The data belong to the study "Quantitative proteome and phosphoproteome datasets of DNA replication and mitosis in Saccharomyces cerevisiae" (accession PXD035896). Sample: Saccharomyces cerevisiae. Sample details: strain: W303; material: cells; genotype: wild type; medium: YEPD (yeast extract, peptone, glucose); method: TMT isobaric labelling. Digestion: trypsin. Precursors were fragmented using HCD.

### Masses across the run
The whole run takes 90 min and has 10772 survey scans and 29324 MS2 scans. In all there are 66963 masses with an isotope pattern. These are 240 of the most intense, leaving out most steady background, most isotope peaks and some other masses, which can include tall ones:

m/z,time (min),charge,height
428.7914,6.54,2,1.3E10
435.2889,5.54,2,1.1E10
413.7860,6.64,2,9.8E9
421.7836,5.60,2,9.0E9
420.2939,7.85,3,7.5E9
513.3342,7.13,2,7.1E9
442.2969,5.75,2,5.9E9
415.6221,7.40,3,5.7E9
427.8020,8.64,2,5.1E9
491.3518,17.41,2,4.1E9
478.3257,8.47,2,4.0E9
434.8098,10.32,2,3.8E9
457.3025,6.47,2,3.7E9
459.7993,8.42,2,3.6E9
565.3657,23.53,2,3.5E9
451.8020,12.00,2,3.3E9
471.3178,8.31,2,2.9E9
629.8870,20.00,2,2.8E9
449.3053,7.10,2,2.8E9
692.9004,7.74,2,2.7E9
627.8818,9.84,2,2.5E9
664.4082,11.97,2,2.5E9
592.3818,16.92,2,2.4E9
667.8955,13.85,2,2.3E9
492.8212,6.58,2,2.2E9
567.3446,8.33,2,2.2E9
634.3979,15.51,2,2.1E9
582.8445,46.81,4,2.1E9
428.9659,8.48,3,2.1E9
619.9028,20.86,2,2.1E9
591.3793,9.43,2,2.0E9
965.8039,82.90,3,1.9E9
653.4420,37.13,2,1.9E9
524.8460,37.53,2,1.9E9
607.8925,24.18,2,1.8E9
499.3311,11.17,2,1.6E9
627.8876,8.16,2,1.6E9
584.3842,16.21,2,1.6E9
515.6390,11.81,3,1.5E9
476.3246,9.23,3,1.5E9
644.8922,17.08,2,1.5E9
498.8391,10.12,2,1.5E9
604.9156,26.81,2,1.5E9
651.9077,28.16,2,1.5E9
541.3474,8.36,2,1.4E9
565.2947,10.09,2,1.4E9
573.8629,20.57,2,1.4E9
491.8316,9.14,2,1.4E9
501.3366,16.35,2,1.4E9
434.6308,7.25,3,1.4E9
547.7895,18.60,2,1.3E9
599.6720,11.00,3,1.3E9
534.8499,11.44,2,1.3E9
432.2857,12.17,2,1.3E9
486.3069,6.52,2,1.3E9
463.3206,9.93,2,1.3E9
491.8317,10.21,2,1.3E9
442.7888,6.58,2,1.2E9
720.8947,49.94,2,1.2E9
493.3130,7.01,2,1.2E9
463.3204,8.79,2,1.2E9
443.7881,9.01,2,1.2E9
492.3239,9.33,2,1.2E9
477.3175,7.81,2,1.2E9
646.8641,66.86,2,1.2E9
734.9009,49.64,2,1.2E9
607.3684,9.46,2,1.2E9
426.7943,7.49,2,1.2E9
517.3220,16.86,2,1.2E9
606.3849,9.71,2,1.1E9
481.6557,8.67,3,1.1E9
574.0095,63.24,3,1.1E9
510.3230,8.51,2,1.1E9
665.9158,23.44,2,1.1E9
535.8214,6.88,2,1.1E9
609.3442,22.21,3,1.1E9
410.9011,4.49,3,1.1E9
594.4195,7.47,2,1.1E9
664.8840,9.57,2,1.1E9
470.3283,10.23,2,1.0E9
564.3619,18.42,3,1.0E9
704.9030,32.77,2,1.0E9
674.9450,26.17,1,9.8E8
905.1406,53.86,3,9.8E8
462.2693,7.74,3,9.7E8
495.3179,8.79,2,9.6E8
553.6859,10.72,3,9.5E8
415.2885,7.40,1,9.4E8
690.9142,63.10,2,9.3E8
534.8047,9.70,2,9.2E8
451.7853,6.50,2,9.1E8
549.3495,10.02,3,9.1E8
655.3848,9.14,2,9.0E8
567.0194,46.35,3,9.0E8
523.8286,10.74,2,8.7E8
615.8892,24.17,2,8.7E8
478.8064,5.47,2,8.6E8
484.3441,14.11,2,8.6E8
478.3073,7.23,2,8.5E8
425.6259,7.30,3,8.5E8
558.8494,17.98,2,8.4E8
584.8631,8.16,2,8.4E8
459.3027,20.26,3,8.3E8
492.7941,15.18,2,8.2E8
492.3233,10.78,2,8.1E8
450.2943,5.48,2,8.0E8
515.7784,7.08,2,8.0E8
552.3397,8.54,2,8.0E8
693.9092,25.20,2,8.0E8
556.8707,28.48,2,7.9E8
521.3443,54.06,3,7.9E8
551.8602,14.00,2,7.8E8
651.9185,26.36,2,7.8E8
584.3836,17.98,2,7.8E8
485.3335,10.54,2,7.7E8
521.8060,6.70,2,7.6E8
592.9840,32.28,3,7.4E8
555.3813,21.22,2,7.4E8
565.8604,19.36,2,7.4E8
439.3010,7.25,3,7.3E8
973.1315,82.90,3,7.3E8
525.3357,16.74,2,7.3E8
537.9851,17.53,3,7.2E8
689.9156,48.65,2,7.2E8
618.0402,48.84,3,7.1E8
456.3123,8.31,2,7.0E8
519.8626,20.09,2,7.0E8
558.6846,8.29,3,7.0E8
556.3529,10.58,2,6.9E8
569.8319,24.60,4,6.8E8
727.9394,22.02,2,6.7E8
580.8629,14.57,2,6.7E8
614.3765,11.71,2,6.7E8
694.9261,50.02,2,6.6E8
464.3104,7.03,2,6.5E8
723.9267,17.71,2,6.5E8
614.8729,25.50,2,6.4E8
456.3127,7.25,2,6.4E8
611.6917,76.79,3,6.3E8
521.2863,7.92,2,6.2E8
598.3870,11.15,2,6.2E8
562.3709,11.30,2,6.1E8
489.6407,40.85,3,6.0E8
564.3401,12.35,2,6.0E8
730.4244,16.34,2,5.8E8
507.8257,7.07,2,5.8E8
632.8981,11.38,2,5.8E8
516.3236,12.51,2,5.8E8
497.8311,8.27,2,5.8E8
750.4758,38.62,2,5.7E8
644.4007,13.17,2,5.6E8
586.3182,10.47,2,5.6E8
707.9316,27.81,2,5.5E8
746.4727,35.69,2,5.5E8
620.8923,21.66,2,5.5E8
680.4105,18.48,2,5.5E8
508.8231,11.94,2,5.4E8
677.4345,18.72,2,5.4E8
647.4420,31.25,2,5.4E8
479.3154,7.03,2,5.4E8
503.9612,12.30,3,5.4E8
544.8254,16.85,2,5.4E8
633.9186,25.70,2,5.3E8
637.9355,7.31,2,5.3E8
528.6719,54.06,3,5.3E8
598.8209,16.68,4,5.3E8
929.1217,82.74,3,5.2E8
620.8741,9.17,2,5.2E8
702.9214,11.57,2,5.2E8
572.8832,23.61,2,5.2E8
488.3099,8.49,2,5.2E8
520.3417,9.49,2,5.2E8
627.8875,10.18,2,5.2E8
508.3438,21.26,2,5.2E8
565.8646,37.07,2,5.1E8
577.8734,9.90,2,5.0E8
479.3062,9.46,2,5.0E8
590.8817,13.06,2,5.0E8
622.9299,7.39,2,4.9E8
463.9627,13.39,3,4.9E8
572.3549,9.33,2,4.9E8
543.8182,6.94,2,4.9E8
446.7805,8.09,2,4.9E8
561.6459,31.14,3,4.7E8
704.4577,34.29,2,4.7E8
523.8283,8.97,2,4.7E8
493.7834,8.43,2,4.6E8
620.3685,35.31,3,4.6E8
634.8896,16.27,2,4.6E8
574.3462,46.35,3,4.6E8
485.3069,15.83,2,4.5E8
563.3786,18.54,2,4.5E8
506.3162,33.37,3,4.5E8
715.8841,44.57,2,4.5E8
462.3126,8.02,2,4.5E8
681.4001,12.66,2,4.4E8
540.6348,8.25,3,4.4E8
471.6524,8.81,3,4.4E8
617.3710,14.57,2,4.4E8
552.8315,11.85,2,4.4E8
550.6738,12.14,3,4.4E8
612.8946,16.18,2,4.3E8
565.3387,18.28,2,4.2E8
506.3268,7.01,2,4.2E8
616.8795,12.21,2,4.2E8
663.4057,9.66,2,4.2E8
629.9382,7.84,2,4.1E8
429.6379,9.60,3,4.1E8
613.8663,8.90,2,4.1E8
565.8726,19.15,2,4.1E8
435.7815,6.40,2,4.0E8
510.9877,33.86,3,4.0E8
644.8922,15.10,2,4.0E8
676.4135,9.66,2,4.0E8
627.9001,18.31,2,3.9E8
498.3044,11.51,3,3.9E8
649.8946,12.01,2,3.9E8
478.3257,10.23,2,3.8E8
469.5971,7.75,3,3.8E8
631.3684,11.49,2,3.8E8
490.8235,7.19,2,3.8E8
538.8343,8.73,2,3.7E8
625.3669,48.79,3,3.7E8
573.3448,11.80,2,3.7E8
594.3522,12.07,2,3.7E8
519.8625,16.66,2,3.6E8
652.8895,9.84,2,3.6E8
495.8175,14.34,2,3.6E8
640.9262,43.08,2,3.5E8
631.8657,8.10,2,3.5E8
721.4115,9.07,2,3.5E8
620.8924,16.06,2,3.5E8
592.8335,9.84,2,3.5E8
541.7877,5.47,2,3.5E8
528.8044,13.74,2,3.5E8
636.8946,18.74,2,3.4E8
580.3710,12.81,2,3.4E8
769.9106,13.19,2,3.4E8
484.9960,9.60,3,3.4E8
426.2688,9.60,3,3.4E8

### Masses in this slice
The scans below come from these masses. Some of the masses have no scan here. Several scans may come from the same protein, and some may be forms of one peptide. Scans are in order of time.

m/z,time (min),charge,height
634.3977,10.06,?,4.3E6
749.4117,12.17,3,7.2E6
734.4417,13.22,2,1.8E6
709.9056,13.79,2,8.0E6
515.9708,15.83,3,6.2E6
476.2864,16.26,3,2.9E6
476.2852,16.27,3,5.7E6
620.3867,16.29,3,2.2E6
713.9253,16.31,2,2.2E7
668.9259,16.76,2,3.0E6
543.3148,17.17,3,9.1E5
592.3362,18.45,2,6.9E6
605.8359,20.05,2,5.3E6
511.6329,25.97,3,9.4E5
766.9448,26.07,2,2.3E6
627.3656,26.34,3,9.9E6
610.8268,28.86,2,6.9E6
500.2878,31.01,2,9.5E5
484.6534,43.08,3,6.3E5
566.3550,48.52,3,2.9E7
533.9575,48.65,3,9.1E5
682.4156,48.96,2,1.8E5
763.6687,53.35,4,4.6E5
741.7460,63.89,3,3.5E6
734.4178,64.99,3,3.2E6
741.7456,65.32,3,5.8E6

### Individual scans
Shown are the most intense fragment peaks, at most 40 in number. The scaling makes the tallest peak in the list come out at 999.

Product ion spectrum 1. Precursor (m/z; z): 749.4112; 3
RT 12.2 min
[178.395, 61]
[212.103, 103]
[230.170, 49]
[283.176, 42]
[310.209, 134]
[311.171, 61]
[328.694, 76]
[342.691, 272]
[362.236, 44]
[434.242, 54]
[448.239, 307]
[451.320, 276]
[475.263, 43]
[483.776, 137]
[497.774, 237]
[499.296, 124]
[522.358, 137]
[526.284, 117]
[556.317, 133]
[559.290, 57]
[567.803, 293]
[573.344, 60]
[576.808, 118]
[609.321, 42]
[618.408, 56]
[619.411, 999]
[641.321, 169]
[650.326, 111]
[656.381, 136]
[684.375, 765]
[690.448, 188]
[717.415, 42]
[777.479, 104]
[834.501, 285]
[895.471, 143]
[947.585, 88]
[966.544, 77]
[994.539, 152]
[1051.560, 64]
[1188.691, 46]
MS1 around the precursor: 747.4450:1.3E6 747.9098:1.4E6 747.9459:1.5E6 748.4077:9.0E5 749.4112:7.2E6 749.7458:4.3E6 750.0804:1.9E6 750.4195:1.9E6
Peak labels: 619.411 [y3], 684.375 [b4], 448.239 [b6 2+], 567.803 [b9-H2O 2+], 834.501 [y6], 451.320 [y1], 342.691 [b4 2+], 497.774 [b7 2+], 690.448 [y4], 641.321 [b10-H2O 2+], 994.539 [b7], 895.471 [b6], 522.358 [y2], 656.381 [a4], 310.209 [y3 2+], 556.317 [b3], 499.296 [b2], 576.808 [b9 2+], 526.284 [b8 2+], 650.326 [b10 2+], 777.479 [y5], 212.103 [internal-PN], 947.585 [y7], 966.544 [a7], 1051.560 [b8], 311.171 [internal-PNV], 1188.691 [y10-CH4SO], 362.236 [b1]
Peptide: (tmtpro)-GHGQPNVGTM(ox)LGSAPAK(tmtpro)
Confidence: 99%

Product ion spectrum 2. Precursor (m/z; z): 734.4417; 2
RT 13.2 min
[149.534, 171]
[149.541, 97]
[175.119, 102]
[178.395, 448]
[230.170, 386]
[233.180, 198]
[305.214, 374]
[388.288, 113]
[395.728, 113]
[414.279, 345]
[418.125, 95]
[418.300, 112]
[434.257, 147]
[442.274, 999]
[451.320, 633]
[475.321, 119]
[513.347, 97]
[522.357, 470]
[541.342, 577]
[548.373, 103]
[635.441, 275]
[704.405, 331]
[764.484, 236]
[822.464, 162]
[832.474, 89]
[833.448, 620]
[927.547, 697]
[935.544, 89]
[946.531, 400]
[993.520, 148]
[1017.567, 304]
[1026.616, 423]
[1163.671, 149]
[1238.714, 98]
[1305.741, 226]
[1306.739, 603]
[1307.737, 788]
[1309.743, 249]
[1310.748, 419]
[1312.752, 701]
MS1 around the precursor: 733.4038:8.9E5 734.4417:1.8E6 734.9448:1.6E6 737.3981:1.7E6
Peak labels: 442.274 [b1], 927.547 [y5], 451.320 [y1], 833.448 [b4], 541.342 [b2], 522.357 [y2], 1026.616 [y6], 946.531 [b5], 305.214 [tag ion], 414.279 [a1], 704.405 [b3], 1017.567 [b6], 635.441 [y3], 764.484 [y4], 513.347 [a2]
Peptide: (tmtpro)-HVYEIAK(tmtpro)
Confidence: 99%

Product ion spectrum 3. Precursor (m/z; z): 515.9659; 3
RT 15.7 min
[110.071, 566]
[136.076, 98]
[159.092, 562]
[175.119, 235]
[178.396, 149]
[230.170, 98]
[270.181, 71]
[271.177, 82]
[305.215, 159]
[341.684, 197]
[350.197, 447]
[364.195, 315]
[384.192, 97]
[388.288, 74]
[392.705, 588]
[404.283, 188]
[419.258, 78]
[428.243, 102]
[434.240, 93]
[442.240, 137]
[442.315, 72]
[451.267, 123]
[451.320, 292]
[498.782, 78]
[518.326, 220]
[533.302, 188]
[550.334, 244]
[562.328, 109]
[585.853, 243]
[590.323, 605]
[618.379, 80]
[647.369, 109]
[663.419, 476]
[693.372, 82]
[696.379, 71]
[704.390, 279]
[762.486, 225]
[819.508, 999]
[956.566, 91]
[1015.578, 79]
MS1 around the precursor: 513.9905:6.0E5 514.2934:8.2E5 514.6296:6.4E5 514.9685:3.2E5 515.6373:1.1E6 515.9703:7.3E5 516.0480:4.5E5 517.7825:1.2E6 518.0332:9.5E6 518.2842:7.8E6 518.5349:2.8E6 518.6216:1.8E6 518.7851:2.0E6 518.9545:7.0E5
Peak labels: 819.508 [y7], 590.323 [b4], 392.705 [b6 2+], 110.071 [H immonium], 663.419 [y5], 364.195 [b5 2+], 550.334 [y4], 175.119 [y1], 762.486 [y6], 533.302 [b3], 305.215 [tag ion], 442.240 [b7 2+], 451.267 [y3], 562.328 [a4], 136.076 [Y immonium], 384.192 [b6-NH3 2+], 434.240 [y3-NH3], 956.566 [y8], 271.177 [y2-NH3], 419.258 [b2], 498.782 [b8 2+], 270.181 [internal-GVI]
Peptide: (tmtpro)-GGNGHGVIVYLR
Confidence: 99%

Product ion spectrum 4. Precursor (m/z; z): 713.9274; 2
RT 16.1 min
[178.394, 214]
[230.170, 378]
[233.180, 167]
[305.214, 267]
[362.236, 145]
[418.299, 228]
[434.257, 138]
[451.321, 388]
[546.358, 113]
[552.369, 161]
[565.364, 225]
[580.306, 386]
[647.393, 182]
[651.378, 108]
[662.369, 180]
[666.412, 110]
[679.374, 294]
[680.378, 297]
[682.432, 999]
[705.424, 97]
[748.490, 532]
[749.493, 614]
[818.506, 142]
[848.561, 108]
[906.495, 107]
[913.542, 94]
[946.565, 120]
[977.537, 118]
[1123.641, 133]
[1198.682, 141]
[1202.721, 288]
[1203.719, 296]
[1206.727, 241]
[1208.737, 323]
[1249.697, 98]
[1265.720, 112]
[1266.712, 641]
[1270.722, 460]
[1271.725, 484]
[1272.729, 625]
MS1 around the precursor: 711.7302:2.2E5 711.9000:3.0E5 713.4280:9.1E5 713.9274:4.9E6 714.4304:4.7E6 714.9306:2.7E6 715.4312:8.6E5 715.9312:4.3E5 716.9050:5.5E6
Peak labels: 451.321 [y1], 305.214 [tag ion], 565.364 [y3], 662.369 [b3], 434.257 [b1], 666.412 [y4]
Peptide: (tmtpro)-EIDVTGGK(tmtpro)
Confidence: 90%

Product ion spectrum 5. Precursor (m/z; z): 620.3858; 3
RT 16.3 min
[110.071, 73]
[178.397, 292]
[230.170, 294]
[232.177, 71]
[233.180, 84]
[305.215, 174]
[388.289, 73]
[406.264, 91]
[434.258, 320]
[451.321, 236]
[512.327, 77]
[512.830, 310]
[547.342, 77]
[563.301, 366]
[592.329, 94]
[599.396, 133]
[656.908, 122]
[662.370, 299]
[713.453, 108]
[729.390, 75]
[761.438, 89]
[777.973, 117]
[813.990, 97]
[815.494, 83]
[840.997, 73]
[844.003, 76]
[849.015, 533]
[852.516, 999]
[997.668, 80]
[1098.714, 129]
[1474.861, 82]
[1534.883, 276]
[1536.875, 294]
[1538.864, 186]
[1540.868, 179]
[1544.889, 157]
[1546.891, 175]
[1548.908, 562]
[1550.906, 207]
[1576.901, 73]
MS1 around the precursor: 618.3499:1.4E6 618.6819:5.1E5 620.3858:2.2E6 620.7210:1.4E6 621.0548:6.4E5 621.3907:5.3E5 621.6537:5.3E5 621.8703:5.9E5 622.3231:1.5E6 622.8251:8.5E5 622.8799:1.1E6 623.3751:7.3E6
Against scan 4, the neutral mass is about 432.30 Da heavier. Shared peaks include scan 4's b1, b3 and y1. Moved by the same mass: scan 4's y3 to 997.668 (y4 here), y4 to 1098.714 (y5 here).
Peak labels: 434.258 [b1], 662.370 [b3], 451.321 [y1], 305.215 [tag ion], 599.396 [y6 2+], 1098.714 [y5], 656.908 [y7 2+], 713.453 [y8 2+], 406.264 [a1], 761.438 [b4], 997.668 [y4], 547.342 [b2]
Peptide: (tmtpro)-EIDVTGGK(tmtpro)K(tmtpro)
Confidence: 99%

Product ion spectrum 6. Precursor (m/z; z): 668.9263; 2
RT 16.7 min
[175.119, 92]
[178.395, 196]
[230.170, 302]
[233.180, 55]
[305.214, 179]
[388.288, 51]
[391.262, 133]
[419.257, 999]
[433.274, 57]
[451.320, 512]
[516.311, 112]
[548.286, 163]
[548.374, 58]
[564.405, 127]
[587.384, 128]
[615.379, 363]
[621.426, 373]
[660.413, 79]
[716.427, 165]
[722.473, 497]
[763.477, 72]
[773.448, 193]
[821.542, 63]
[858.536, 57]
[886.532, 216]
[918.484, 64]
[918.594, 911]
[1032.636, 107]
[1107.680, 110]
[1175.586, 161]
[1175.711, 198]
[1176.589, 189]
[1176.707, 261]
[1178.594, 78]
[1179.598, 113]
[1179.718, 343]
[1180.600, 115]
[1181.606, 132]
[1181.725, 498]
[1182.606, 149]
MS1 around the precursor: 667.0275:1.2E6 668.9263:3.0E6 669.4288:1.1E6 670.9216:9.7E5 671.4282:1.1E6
Peak labels: 419.257 [b1], 918.594 [y6], 451.320 [y1], 722.473 [y4], 621.426 [y3], 615.379 [b3], 886.532 [b6], 773.448 [b5], 305.214 [tag ion], 716.427 [b4], 391.262 [a1], 587.384 [a3], 564.405 [y2], 516.311 [b2], 660.413 [prec-NH3 2+], 821.542 [y5], 858.536 [a6]
Peptide: (tmtpro)-NPVTGIK(tmtpro)
Confidence: 99%

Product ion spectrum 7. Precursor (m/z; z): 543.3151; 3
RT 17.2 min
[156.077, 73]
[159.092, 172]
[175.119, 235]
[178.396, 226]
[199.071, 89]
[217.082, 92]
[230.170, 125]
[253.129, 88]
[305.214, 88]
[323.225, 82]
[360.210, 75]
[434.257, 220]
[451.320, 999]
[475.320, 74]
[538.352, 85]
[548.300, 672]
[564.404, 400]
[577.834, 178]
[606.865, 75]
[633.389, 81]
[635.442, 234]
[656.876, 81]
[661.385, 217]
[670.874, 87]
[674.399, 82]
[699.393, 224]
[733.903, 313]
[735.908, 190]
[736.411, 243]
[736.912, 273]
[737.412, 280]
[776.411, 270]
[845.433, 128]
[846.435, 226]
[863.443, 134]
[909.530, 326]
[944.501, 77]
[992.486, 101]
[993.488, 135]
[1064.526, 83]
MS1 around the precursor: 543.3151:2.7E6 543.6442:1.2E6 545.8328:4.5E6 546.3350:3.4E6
Peak labels: 451.320 [y1], 548.300 [b2], 564.404 [y2], 776.411 [b4], 635.442 [y3], 846.435 [b5-H2O 13C], 434.257 [b1], 661.385 [b3], 993.488 [b6 13C], 863.443 [b5], 845.433 [b5-H2O], 992.486 [b6], 217.082 [internal-SE], 199.071 [internal-SE-H2O], 305.214 [tag ion], 633.389 [a3]
Peptide: (tmtpro)-ENIDSEALK(tmtpro) via the M+1 peak
Confidence: 99%

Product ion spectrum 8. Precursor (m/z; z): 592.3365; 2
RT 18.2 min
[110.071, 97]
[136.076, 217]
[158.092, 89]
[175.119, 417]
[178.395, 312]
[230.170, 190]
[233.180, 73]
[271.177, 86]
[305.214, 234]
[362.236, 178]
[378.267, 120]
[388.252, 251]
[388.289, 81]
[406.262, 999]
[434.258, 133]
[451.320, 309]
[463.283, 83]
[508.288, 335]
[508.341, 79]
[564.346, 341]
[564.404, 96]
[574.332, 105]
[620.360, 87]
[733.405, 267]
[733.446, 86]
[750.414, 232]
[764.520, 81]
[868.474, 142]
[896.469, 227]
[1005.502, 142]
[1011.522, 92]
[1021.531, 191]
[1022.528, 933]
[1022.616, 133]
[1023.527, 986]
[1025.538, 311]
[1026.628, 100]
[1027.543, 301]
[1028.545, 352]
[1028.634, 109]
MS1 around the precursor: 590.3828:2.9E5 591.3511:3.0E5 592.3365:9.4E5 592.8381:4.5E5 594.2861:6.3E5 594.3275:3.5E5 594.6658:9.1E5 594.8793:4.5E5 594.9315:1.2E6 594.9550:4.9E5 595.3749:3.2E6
Peak labels: 406.262 [a1], 175.119 [y1], 508.288 [y4], 733.405 [b4], 305.214 [tag ion], 750.414 [y6], 896.469 [b5], 136.076 [Y immonium], 868.474 [a5], 434.258 [b1], 158.092 [y1-NH3], 271.177 [y2-NH3]
Peptide: (tmtpro)-EIEGYLR
Confidence: 98%

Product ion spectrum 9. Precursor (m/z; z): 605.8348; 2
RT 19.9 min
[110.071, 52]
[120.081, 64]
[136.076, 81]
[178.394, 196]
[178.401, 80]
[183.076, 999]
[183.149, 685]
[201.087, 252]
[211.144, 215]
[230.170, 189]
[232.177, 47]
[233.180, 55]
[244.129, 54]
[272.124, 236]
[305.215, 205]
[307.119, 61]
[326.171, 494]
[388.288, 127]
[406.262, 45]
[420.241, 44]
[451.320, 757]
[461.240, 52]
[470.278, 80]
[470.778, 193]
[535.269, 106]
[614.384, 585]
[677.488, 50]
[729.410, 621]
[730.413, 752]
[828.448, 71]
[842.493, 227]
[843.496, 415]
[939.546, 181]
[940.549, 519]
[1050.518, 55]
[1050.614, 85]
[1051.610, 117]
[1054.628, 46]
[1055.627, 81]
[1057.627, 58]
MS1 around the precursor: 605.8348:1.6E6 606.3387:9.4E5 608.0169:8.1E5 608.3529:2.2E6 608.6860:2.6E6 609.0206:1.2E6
Peak labels: 183.076 [b2-H2O], 451.320 [y1], 183.149 [internal-PL-CO], 729.410 [y3], 614.384 [y2], 326.171 [internal-PLD], 201.087 [b2], 272.124 [b3], 842.493 [y4], 211.144 [internal-PL], 305.215 [tag ion], 939.546 [y5], 136.076 [Y immonium], 470.278 [y5 2+], 244.129 [a3]
Peptide: (ac)-SAAPLDYK(tmtpro)
Confidence: 99%

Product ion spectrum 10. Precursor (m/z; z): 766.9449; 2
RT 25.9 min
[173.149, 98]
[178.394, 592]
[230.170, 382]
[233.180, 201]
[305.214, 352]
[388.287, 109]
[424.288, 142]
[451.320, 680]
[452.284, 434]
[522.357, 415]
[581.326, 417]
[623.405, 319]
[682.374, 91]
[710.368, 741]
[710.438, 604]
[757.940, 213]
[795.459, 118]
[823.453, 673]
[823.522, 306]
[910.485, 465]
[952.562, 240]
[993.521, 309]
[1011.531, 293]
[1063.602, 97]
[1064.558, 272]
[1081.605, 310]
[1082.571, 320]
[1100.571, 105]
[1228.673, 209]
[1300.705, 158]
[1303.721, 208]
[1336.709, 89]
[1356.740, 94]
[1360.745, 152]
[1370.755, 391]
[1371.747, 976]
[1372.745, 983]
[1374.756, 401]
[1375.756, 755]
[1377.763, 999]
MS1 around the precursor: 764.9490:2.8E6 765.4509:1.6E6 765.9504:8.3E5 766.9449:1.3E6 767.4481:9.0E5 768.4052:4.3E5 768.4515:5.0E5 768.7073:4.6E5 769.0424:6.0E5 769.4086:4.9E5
Peak labels: 710.368 [b3], 451.320 [y1], 823.453 [b4], 710.438 [y4], 910.485 [b5], 452.284 [b1], 581.326 [b2], 522.357 [y2], 305.214 [tag ion], 1082.571 [b7], 623.405 [y3], 1081.605 [y7], 993.521 [b6-H2O], 823.522 [y5], 1011.531 [b6], 1064.558 [b7-H2O], 952.562 [y6], 757.940 [prec-H2O 2+], 424.288 [a1], 795.459 [a4], 1063.602 [y7-H2O], 682.374 [a3]
Peptide: (tmtpro)-FEELSTAK(tmtpro)
Confidence: 99%

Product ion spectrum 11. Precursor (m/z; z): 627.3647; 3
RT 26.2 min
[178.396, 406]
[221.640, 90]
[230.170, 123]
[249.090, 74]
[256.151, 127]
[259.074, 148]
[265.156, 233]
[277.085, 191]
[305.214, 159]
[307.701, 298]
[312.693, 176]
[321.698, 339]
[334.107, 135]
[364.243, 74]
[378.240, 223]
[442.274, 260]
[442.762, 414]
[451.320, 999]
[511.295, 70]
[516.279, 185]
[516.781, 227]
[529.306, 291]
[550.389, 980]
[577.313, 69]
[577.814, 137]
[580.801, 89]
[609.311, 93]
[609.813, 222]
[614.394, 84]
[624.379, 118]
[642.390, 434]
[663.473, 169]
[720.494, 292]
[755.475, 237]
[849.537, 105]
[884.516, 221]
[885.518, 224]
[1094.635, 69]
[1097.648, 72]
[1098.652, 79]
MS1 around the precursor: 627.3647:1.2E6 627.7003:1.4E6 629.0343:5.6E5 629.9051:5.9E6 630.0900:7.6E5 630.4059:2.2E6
Peak labels: 451.320 [y1], 550.389 [y2], 642.390 [b3], 442.762 [b5 2+], 321.698 [b3 2+], 720.494 [y4], 529.306 [b2], 442.274 [b1], 755.475 [b4], 265.156 [b2 2+], 516.781 [b6 2+ 13C], 885.518 [b5 13C], 378.240 [b4 2+], 884.516 [b5], 277.085 [internal-EM(ox)], 516.279 [b6 2+], 312.693 [b3-H2O 2+], 663.473 [y3], 305.214 [tag ion], 259.074 [internal-EM(ox)-H2O], 334.107 [internal-M(ox)EG], 256.151 [b2-H2O 2+], 624.379 [b3-H2O], 849.537 [y5], 609.311 [b8 2+], 221.640 [b1 2+], 580.801 [b7 2+], 614.394 [a3], 249.090 [internal-EM(ox)-CO], 511.295 [b2-H2O]
Peptide: (tmtpro)-HSLLEM(ox)EGIVK(tmtpro)
Confidence: 99%

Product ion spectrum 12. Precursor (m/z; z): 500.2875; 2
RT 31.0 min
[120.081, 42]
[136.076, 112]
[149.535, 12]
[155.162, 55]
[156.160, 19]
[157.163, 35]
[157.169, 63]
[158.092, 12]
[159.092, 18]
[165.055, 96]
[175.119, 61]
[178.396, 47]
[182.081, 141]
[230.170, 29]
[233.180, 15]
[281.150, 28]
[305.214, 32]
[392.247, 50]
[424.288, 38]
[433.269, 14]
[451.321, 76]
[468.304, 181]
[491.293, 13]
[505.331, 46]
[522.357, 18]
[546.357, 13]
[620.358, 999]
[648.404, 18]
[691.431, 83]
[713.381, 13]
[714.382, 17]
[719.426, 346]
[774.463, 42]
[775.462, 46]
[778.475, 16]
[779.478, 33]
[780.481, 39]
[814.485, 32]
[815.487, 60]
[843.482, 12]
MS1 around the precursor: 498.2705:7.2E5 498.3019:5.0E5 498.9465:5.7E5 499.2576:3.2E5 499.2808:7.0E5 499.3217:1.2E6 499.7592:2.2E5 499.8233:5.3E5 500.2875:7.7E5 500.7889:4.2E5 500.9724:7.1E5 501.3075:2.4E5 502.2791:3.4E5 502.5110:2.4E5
Peak labels: -
Peptide: none found

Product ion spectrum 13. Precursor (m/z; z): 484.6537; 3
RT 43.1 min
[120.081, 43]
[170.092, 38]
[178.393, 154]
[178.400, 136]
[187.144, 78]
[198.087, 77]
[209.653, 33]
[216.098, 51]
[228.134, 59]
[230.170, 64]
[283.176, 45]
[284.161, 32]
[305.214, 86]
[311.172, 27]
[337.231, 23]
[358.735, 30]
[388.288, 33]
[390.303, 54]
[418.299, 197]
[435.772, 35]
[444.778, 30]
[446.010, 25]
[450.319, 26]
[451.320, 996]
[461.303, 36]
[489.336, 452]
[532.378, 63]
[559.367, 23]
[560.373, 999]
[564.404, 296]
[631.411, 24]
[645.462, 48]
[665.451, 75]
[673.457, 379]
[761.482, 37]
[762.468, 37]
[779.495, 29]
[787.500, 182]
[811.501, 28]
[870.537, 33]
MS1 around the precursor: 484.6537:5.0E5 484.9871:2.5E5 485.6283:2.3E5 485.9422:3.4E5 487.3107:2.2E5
Peak labels: 560.373 [b3], 451.320 [y1], 489.336 [b2], 673.457 [b4], 564.404 [y2], 418.299 [b1], 787.500 [b5], 305.214 [tag ion], 198.087 [internal-NT-H2O], 665.451 [y3], 532.378 [a3], 228.134 [internal-LN], 390.303 [a1], 216.098 [internal-NT], 645.462 [a4], 762.468 [y4-NH3], 761.482 [y4-H2O], 870.537 [b6-H2O], 779.495 [y4]
Peptide: (tmtpro)-LAALNTLK(tmtpro)
Confidence: 99%

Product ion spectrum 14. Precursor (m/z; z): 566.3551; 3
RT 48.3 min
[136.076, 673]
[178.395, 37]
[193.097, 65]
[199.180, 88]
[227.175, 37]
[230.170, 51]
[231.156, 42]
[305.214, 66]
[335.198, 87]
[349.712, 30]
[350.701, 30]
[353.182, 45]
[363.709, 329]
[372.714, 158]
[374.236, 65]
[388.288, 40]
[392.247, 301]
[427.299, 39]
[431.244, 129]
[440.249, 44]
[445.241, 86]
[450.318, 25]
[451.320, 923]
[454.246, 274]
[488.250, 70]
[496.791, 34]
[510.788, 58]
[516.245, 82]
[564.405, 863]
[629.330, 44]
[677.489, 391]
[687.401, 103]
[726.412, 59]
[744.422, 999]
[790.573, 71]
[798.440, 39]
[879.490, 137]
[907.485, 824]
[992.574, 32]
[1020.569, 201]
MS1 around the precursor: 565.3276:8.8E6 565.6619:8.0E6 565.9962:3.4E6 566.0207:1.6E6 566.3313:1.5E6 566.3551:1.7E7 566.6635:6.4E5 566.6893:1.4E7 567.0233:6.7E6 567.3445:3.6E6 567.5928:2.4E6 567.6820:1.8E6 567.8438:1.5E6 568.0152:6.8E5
Peak labels: 744.422 [b5], 451.320 [y1], 564.405 [y2], 907.485 [b6], 136.076 [Y immonium], 677.489 [y3], 392.247 [b1], 1020.569 [b7], 879.490 [a6], 687.401 [b4], 199.180 [internal-LL-CO], 516.245 [internal-PPTGY], 790.573 [y4], 305.214 [tag ion], 726.412 [b5-H2O], 353.182 [internal-PPTG], 629.330 [internal-PPTGYL], 227.175 [internal-LL], 992.574 [a7]
Peptide: (tmtpro)-SPPTGYLLLK(tmtpro)
Confidence: 99%

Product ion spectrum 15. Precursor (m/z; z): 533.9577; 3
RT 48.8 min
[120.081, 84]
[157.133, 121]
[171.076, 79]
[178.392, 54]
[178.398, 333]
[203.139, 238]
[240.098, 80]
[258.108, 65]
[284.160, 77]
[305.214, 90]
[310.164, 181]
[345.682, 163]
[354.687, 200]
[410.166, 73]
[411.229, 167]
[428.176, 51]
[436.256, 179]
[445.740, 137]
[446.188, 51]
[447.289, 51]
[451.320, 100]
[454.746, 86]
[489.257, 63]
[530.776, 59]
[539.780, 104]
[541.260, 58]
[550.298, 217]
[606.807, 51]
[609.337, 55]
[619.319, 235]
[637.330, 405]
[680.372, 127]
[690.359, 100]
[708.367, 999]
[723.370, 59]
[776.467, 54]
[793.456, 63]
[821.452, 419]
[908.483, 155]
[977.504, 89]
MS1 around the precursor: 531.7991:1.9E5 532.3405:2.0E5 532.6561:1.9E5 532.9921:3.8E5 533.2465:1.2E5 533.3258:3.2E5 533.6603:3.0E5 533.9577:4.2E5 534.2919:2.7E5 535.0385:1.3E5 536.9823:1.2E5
Peak labels: 708.367 [b4], 821.452 [b5], 637.330 [b3], 203.139 [y2], 619.319 [b3-H2O], 550.298 [b2], 436.256 [b1], 908.483 [b6], 680.372 [a4], 690.359 [b4-H2O], 305.214 [tag ion], 977.504 [b7-H2O], 793.456 [a5], 609.337 [a3]
Peptide: (tmtpro)-MNSALSSTSTLAI
Confidence: 99%

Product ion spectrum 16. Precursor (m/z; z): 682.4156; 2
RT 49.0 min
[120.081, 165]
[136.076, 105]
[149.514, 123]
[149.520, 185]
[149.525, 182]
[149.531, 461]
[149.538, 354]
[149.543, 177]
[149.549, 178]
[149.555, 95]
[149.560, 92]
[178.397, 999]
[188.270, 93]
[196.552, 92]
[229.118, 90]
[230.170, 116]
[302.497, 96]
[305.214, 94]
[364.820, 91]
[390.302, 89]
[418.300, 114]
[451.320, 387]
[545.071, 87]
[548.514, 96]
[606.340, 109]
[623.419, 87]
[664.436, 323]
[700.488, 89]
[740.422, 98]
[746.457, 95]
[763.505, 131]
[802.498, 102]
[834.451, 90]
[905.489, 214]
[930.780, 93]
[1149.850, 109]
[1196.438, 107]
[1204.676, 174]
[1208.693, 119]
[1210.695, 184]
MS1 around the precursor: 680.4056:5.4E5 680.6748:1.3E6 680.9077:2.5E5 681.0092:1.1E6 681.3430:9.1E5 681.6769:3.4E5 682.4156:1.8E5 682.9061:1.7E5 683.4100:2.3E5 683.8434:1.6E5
Peak labels: -
Peptide: unknown

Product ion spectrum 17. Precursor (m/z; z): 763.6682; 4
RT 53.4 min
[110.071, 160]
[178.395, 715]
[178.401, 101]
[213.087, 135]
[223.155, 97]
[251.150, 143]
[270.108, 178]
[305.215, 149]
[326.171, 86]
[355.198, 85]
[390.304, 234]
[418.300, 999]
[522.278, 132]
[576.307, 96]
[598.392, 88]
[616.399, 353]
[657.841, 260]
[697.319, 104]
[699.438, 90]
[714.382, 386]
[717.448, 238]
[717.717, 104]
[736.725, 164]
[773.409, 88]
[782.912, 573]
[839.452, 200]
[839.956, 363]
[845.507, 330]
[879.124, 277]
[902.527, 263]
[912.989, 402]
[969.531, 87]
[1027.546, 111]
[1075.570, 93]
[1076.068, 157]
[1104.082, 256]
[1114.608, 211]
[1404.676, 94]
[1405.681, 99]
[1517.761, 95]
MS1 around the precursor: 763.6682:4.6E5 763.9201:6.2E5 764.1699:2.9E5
Peak labels: 418.300 [b1], 782.912 [y10 2+], 912.989 [y12 2+], 714.382 [y9 2+], 839.956 [y11 2+ 13C], 616.399 [b3], 845.507 [b5], 902.527 [b6], 657.841 [y8 2+], 1104.082 [y16 2+], 717.448 [b4], 390.304 [a1], 1114.608 [b8], 839.452 [y11 2+], 270.108 [internal-GPD], 110.071 [H immonium], 1076.068 [y15 2+ 13C], 305.215 [tag ion], 251.150 [internal-LH], 213.087 [internal-PD], 522.278 [y10 3+], 223.155 [internal-LH-CO], 576.307 [y7 2+], 1075.570 [y15 2+], 699.438 [b4-H2O], 598.392 [b3-H2O], 969.531 [y13 2+], 326.171 [internal-PDI]
Peptide: (tmtpro)-IPTTQGPDIFLHLYSNNRDNK(tmtpro)
Confidence: 99%

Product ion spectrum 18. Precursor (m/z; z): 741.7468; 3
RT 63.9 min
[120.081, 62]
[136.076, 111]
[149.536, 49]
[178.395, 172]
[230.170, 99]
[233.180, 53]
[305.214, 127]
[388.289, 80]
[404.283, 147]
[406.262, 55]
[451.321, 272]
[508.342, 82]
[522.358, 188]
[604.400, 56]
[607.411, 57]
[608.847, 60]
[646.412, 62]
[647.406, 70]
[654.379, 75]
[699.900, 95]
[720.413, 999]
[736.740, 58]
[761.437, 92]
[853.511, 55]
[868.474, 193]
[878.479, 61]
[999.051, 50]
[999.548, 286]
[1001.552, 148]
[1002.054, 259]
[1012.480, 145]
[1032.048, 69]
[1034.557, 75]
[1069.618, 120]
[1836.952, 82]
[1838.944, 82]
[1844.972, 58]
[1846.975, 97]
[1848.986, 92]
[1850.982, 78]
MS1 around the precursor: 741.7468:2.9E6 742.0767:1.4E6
Peak labels: 720.413 [prec-CH4SO 3+], 451.321 [y1], 404.283 [b1], 305.214 [tag ion], 1069.618 [y7], 761.437 [b4], 508.342 [y2], 120.081 [F immonium], 646.412 [b3], 608.847 [y8 2+], 607.411 [y3], 853.511 [y5-H2O]
Peptide: (tmtpro)-VLEDM(ox)VFPTEIVGK(tmtpro) plus a sodium ion in place of a proton (+21.982 Da), site not determined
Confidence: 90%

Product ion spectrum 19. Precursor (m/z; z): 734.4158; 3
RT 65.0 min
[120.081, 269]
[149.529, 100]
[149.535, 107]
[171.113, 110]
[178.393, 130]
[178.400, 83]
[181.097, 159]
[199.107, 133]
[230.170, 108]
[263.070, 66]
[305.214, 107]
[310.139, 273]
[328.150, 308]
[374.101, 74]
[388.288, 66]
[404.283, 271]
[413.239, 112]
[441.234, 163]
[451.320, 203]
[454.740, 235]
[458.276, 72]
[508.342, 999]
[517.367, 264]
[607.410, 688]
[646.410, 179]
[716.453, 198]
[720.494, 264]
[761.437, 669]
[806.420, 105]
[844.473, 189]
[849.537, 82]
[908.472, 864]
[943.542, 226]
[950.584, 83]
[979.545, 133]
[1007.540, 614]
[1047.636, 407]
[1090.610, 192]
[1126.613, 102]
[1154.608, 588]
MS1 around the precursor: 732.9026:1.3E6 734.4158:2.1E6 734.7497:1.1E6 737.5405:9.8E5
Relative to scan 18, this peptide measures about 21.99 Da lighter. Shared peaks include scan 18's b1, b3, b4, y1, y2 and y3. Moved by the same mass: that scan's y7 to 1047.636.
Peak labels: 508.342 [y2], 908.472 [b5], 607.410 [y3], 761.437 [b4], 1007.540 [b6], 1154.608 [b7], 1047.636 [y7], 328.150 [internal-PTE], 310.139 [internal-PTE-H2O], 404.283 [b1], 120.081 [F immonium], 517.367 [b2], 720.494 [y4], 943.542 [b6-CH4SO], 451.320 [y1], 1090.610 [b7-CH4SO], 844.473 [b5-CH4SO], 646.410 [b3], 441.234 [internal-PTEI], 181.097 [internal-PT-H2O], 199.107 [internal-PT], 979.545 [a6], 171.113 [internal-PT-CO], 305.214 [tag ion], 1126.613 [a7], 950.584 [y6], 849.537 [y5], 263.070 [internal-DM(ox)]
Peptide: (tmtpro)-VLEDM(ox)VFPTEIVGK(tmtpro)
Confidence: 99%

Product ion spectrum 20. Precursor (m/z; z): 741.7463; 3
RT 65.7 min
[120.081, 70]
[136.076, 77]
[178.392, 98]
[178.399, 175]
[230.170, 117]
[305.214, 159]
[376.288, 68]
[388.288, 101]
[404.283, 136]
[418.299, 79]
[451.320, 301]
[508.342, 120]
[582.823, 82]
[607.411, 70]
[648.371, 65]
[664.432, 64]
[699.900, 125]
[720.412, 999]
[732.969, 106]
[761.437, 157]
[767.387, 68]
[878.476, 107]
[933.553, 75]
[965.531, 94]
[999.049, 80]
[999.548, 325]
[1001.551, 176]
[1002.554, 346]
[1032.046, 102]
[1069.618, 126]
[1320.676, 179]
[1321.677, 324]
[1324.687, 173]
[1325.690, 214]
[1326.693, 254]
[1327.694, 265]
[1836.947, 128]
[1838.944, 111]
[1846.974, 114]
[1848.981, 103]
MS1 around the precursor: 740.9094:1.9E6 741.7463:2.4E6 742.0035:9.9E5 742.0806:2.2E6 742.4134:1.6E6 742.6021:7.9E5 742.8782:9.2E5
Peak labels: 720.412 [prec-CH4SO 3+], 451.320 [y1], 305.214 [tag ion], 761.437 [b4], 404.283 [b1], 1069.618 [y7], 508.342 [y2], 607.411 [y3], 120.081 [F immonium], 376.288 [a1]
Peptide: (tmtpro)-VLEDM(ox)VFPTEIVGK(tmtpro) + a sodium ion in place of a proton (+21.982 Da) (site open)
Confidence: 40%

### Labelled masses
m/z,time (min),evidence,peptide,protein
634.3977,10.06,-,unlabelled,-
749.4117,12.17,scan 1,(tmtpro)-GHGQPNVGTM(ox)LGSAPAK(tmtpro),MRPL19
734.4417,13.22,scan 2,(tmtpro)-HVYEIAK(tmtpro),MRPL19
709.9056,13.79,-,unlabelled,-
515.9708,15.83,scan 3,(tmtpro)-GGNGHGVIVYLR,RIB1
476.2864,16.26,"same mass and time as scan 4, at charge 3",(tmtpro)-EIDVTGGK(tmtpro),RPS7B
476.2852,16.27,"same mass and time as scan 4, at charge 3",(tmtpro)-EIDVTGGK(tmtpro),RPS7B
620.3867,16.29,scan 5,(tmtpro)-EIDVTGGK(tmtpro)K(tmtpro),RPS7B
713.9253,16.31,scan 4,(tmtpro)-EIDVTGGK(tmtpro),RPS7B
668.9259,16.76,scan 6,(tmtpro)-NPVTGIK(tmtpro),IMD4
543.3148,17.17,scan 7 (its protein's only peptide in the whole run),(tmtpro)-ENIDSEALK(tmtpro) via the M+1 peak,UTP14 (rests on one peptide)
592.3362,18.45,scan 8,(tmtpro)-EIEGYLR,RIB1
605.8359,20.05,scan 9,(ac)-SAAPLDYK(tmtpro),IMD4
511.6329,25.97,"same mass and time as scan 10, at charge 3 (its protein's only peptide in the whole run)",(tmtpro)-FEELSTAK(tmtpro),UTP14 (rests on one peptide)
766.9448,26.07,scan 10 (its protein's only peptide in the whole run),(tmtpro)-FEELSTAK(tmtpro),UTP14 (rests on one peptide)
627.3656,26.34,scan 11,(tmtpro)-HSLLEM(ox)EGIVK(tmtpro),MRPL19
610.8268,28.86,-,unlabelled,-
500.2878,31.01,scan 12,unlabelled,-
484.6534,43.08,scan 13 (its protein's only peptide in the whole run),(tmtpro)-LAALNTLK(tmtpro),AXL2 (rests on one peptide)
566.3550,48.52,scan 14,(tmtpro)-SPPTGYLLLK(tmtpro),MRPL19
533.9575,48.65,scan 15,(tmtpro)-MNSALSSTSTLAI,RIB1
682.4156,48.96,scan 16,unlabelled,-
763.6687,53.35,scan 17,(tmtpro)-IPTTQGPDIFLHLYSNNRDNK(tmtpro),RIB1
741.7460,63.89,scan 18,(tmtpro)-VLEDM(ox)VFPTEIVGK(tmtpro) + a sodium ion in place of a proton (+21.982 Da) (site open),RPS7B
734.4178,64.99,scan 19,(tmtpro)-VLEDM(ox)VFPTEIVGK(tmtpro),RPS7B
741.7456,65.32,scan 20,"(tmtpro)-VLEDM(ox)VFPTEIVGK(tmtpro) plus a sodium ion in place of a proton (+21.982 Da), site not determined (only a guess)","RPS7B, if the peptide is right"

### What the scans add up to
- Scans 1, 2, 11 and 14: 4 peptides of Large ribosomal subunit protein uL11m (MRPL19, P53875). These scans cover residues 74-83, 90-106, 119-125 and 133-143 of its 158 residues.
- Scans 3, 8, 15 and 17: 4 peptides of GTP cyclohydrolase-2 (RIB1, P38066). These scans cover residues 42-62, 184-195, 293-299 and 333-345 of its 345 residues.
- Scans 4, 5, 18 and 19: 3 peptides of Small ribosomal subunit protein eS7B (RPS7B, P48164). These scans cover residues 48-56 and 125-138 of its 190 residues. Scan 20 may belong here too.
- Scans 6 and 9: 2 peptides of Inosine-5'-monophosphate dehydrogenase 4 (IMD4, P50094). These scans cover residues 2-9 and 188-194 of its 524 residues.
- Scans 7 and 10: 2 peptides of U3 small nucleolar RNA-associated protein 14 (UTP14, Q04500). These scans cover residues 360-367 and 508-516 of its 899 residues.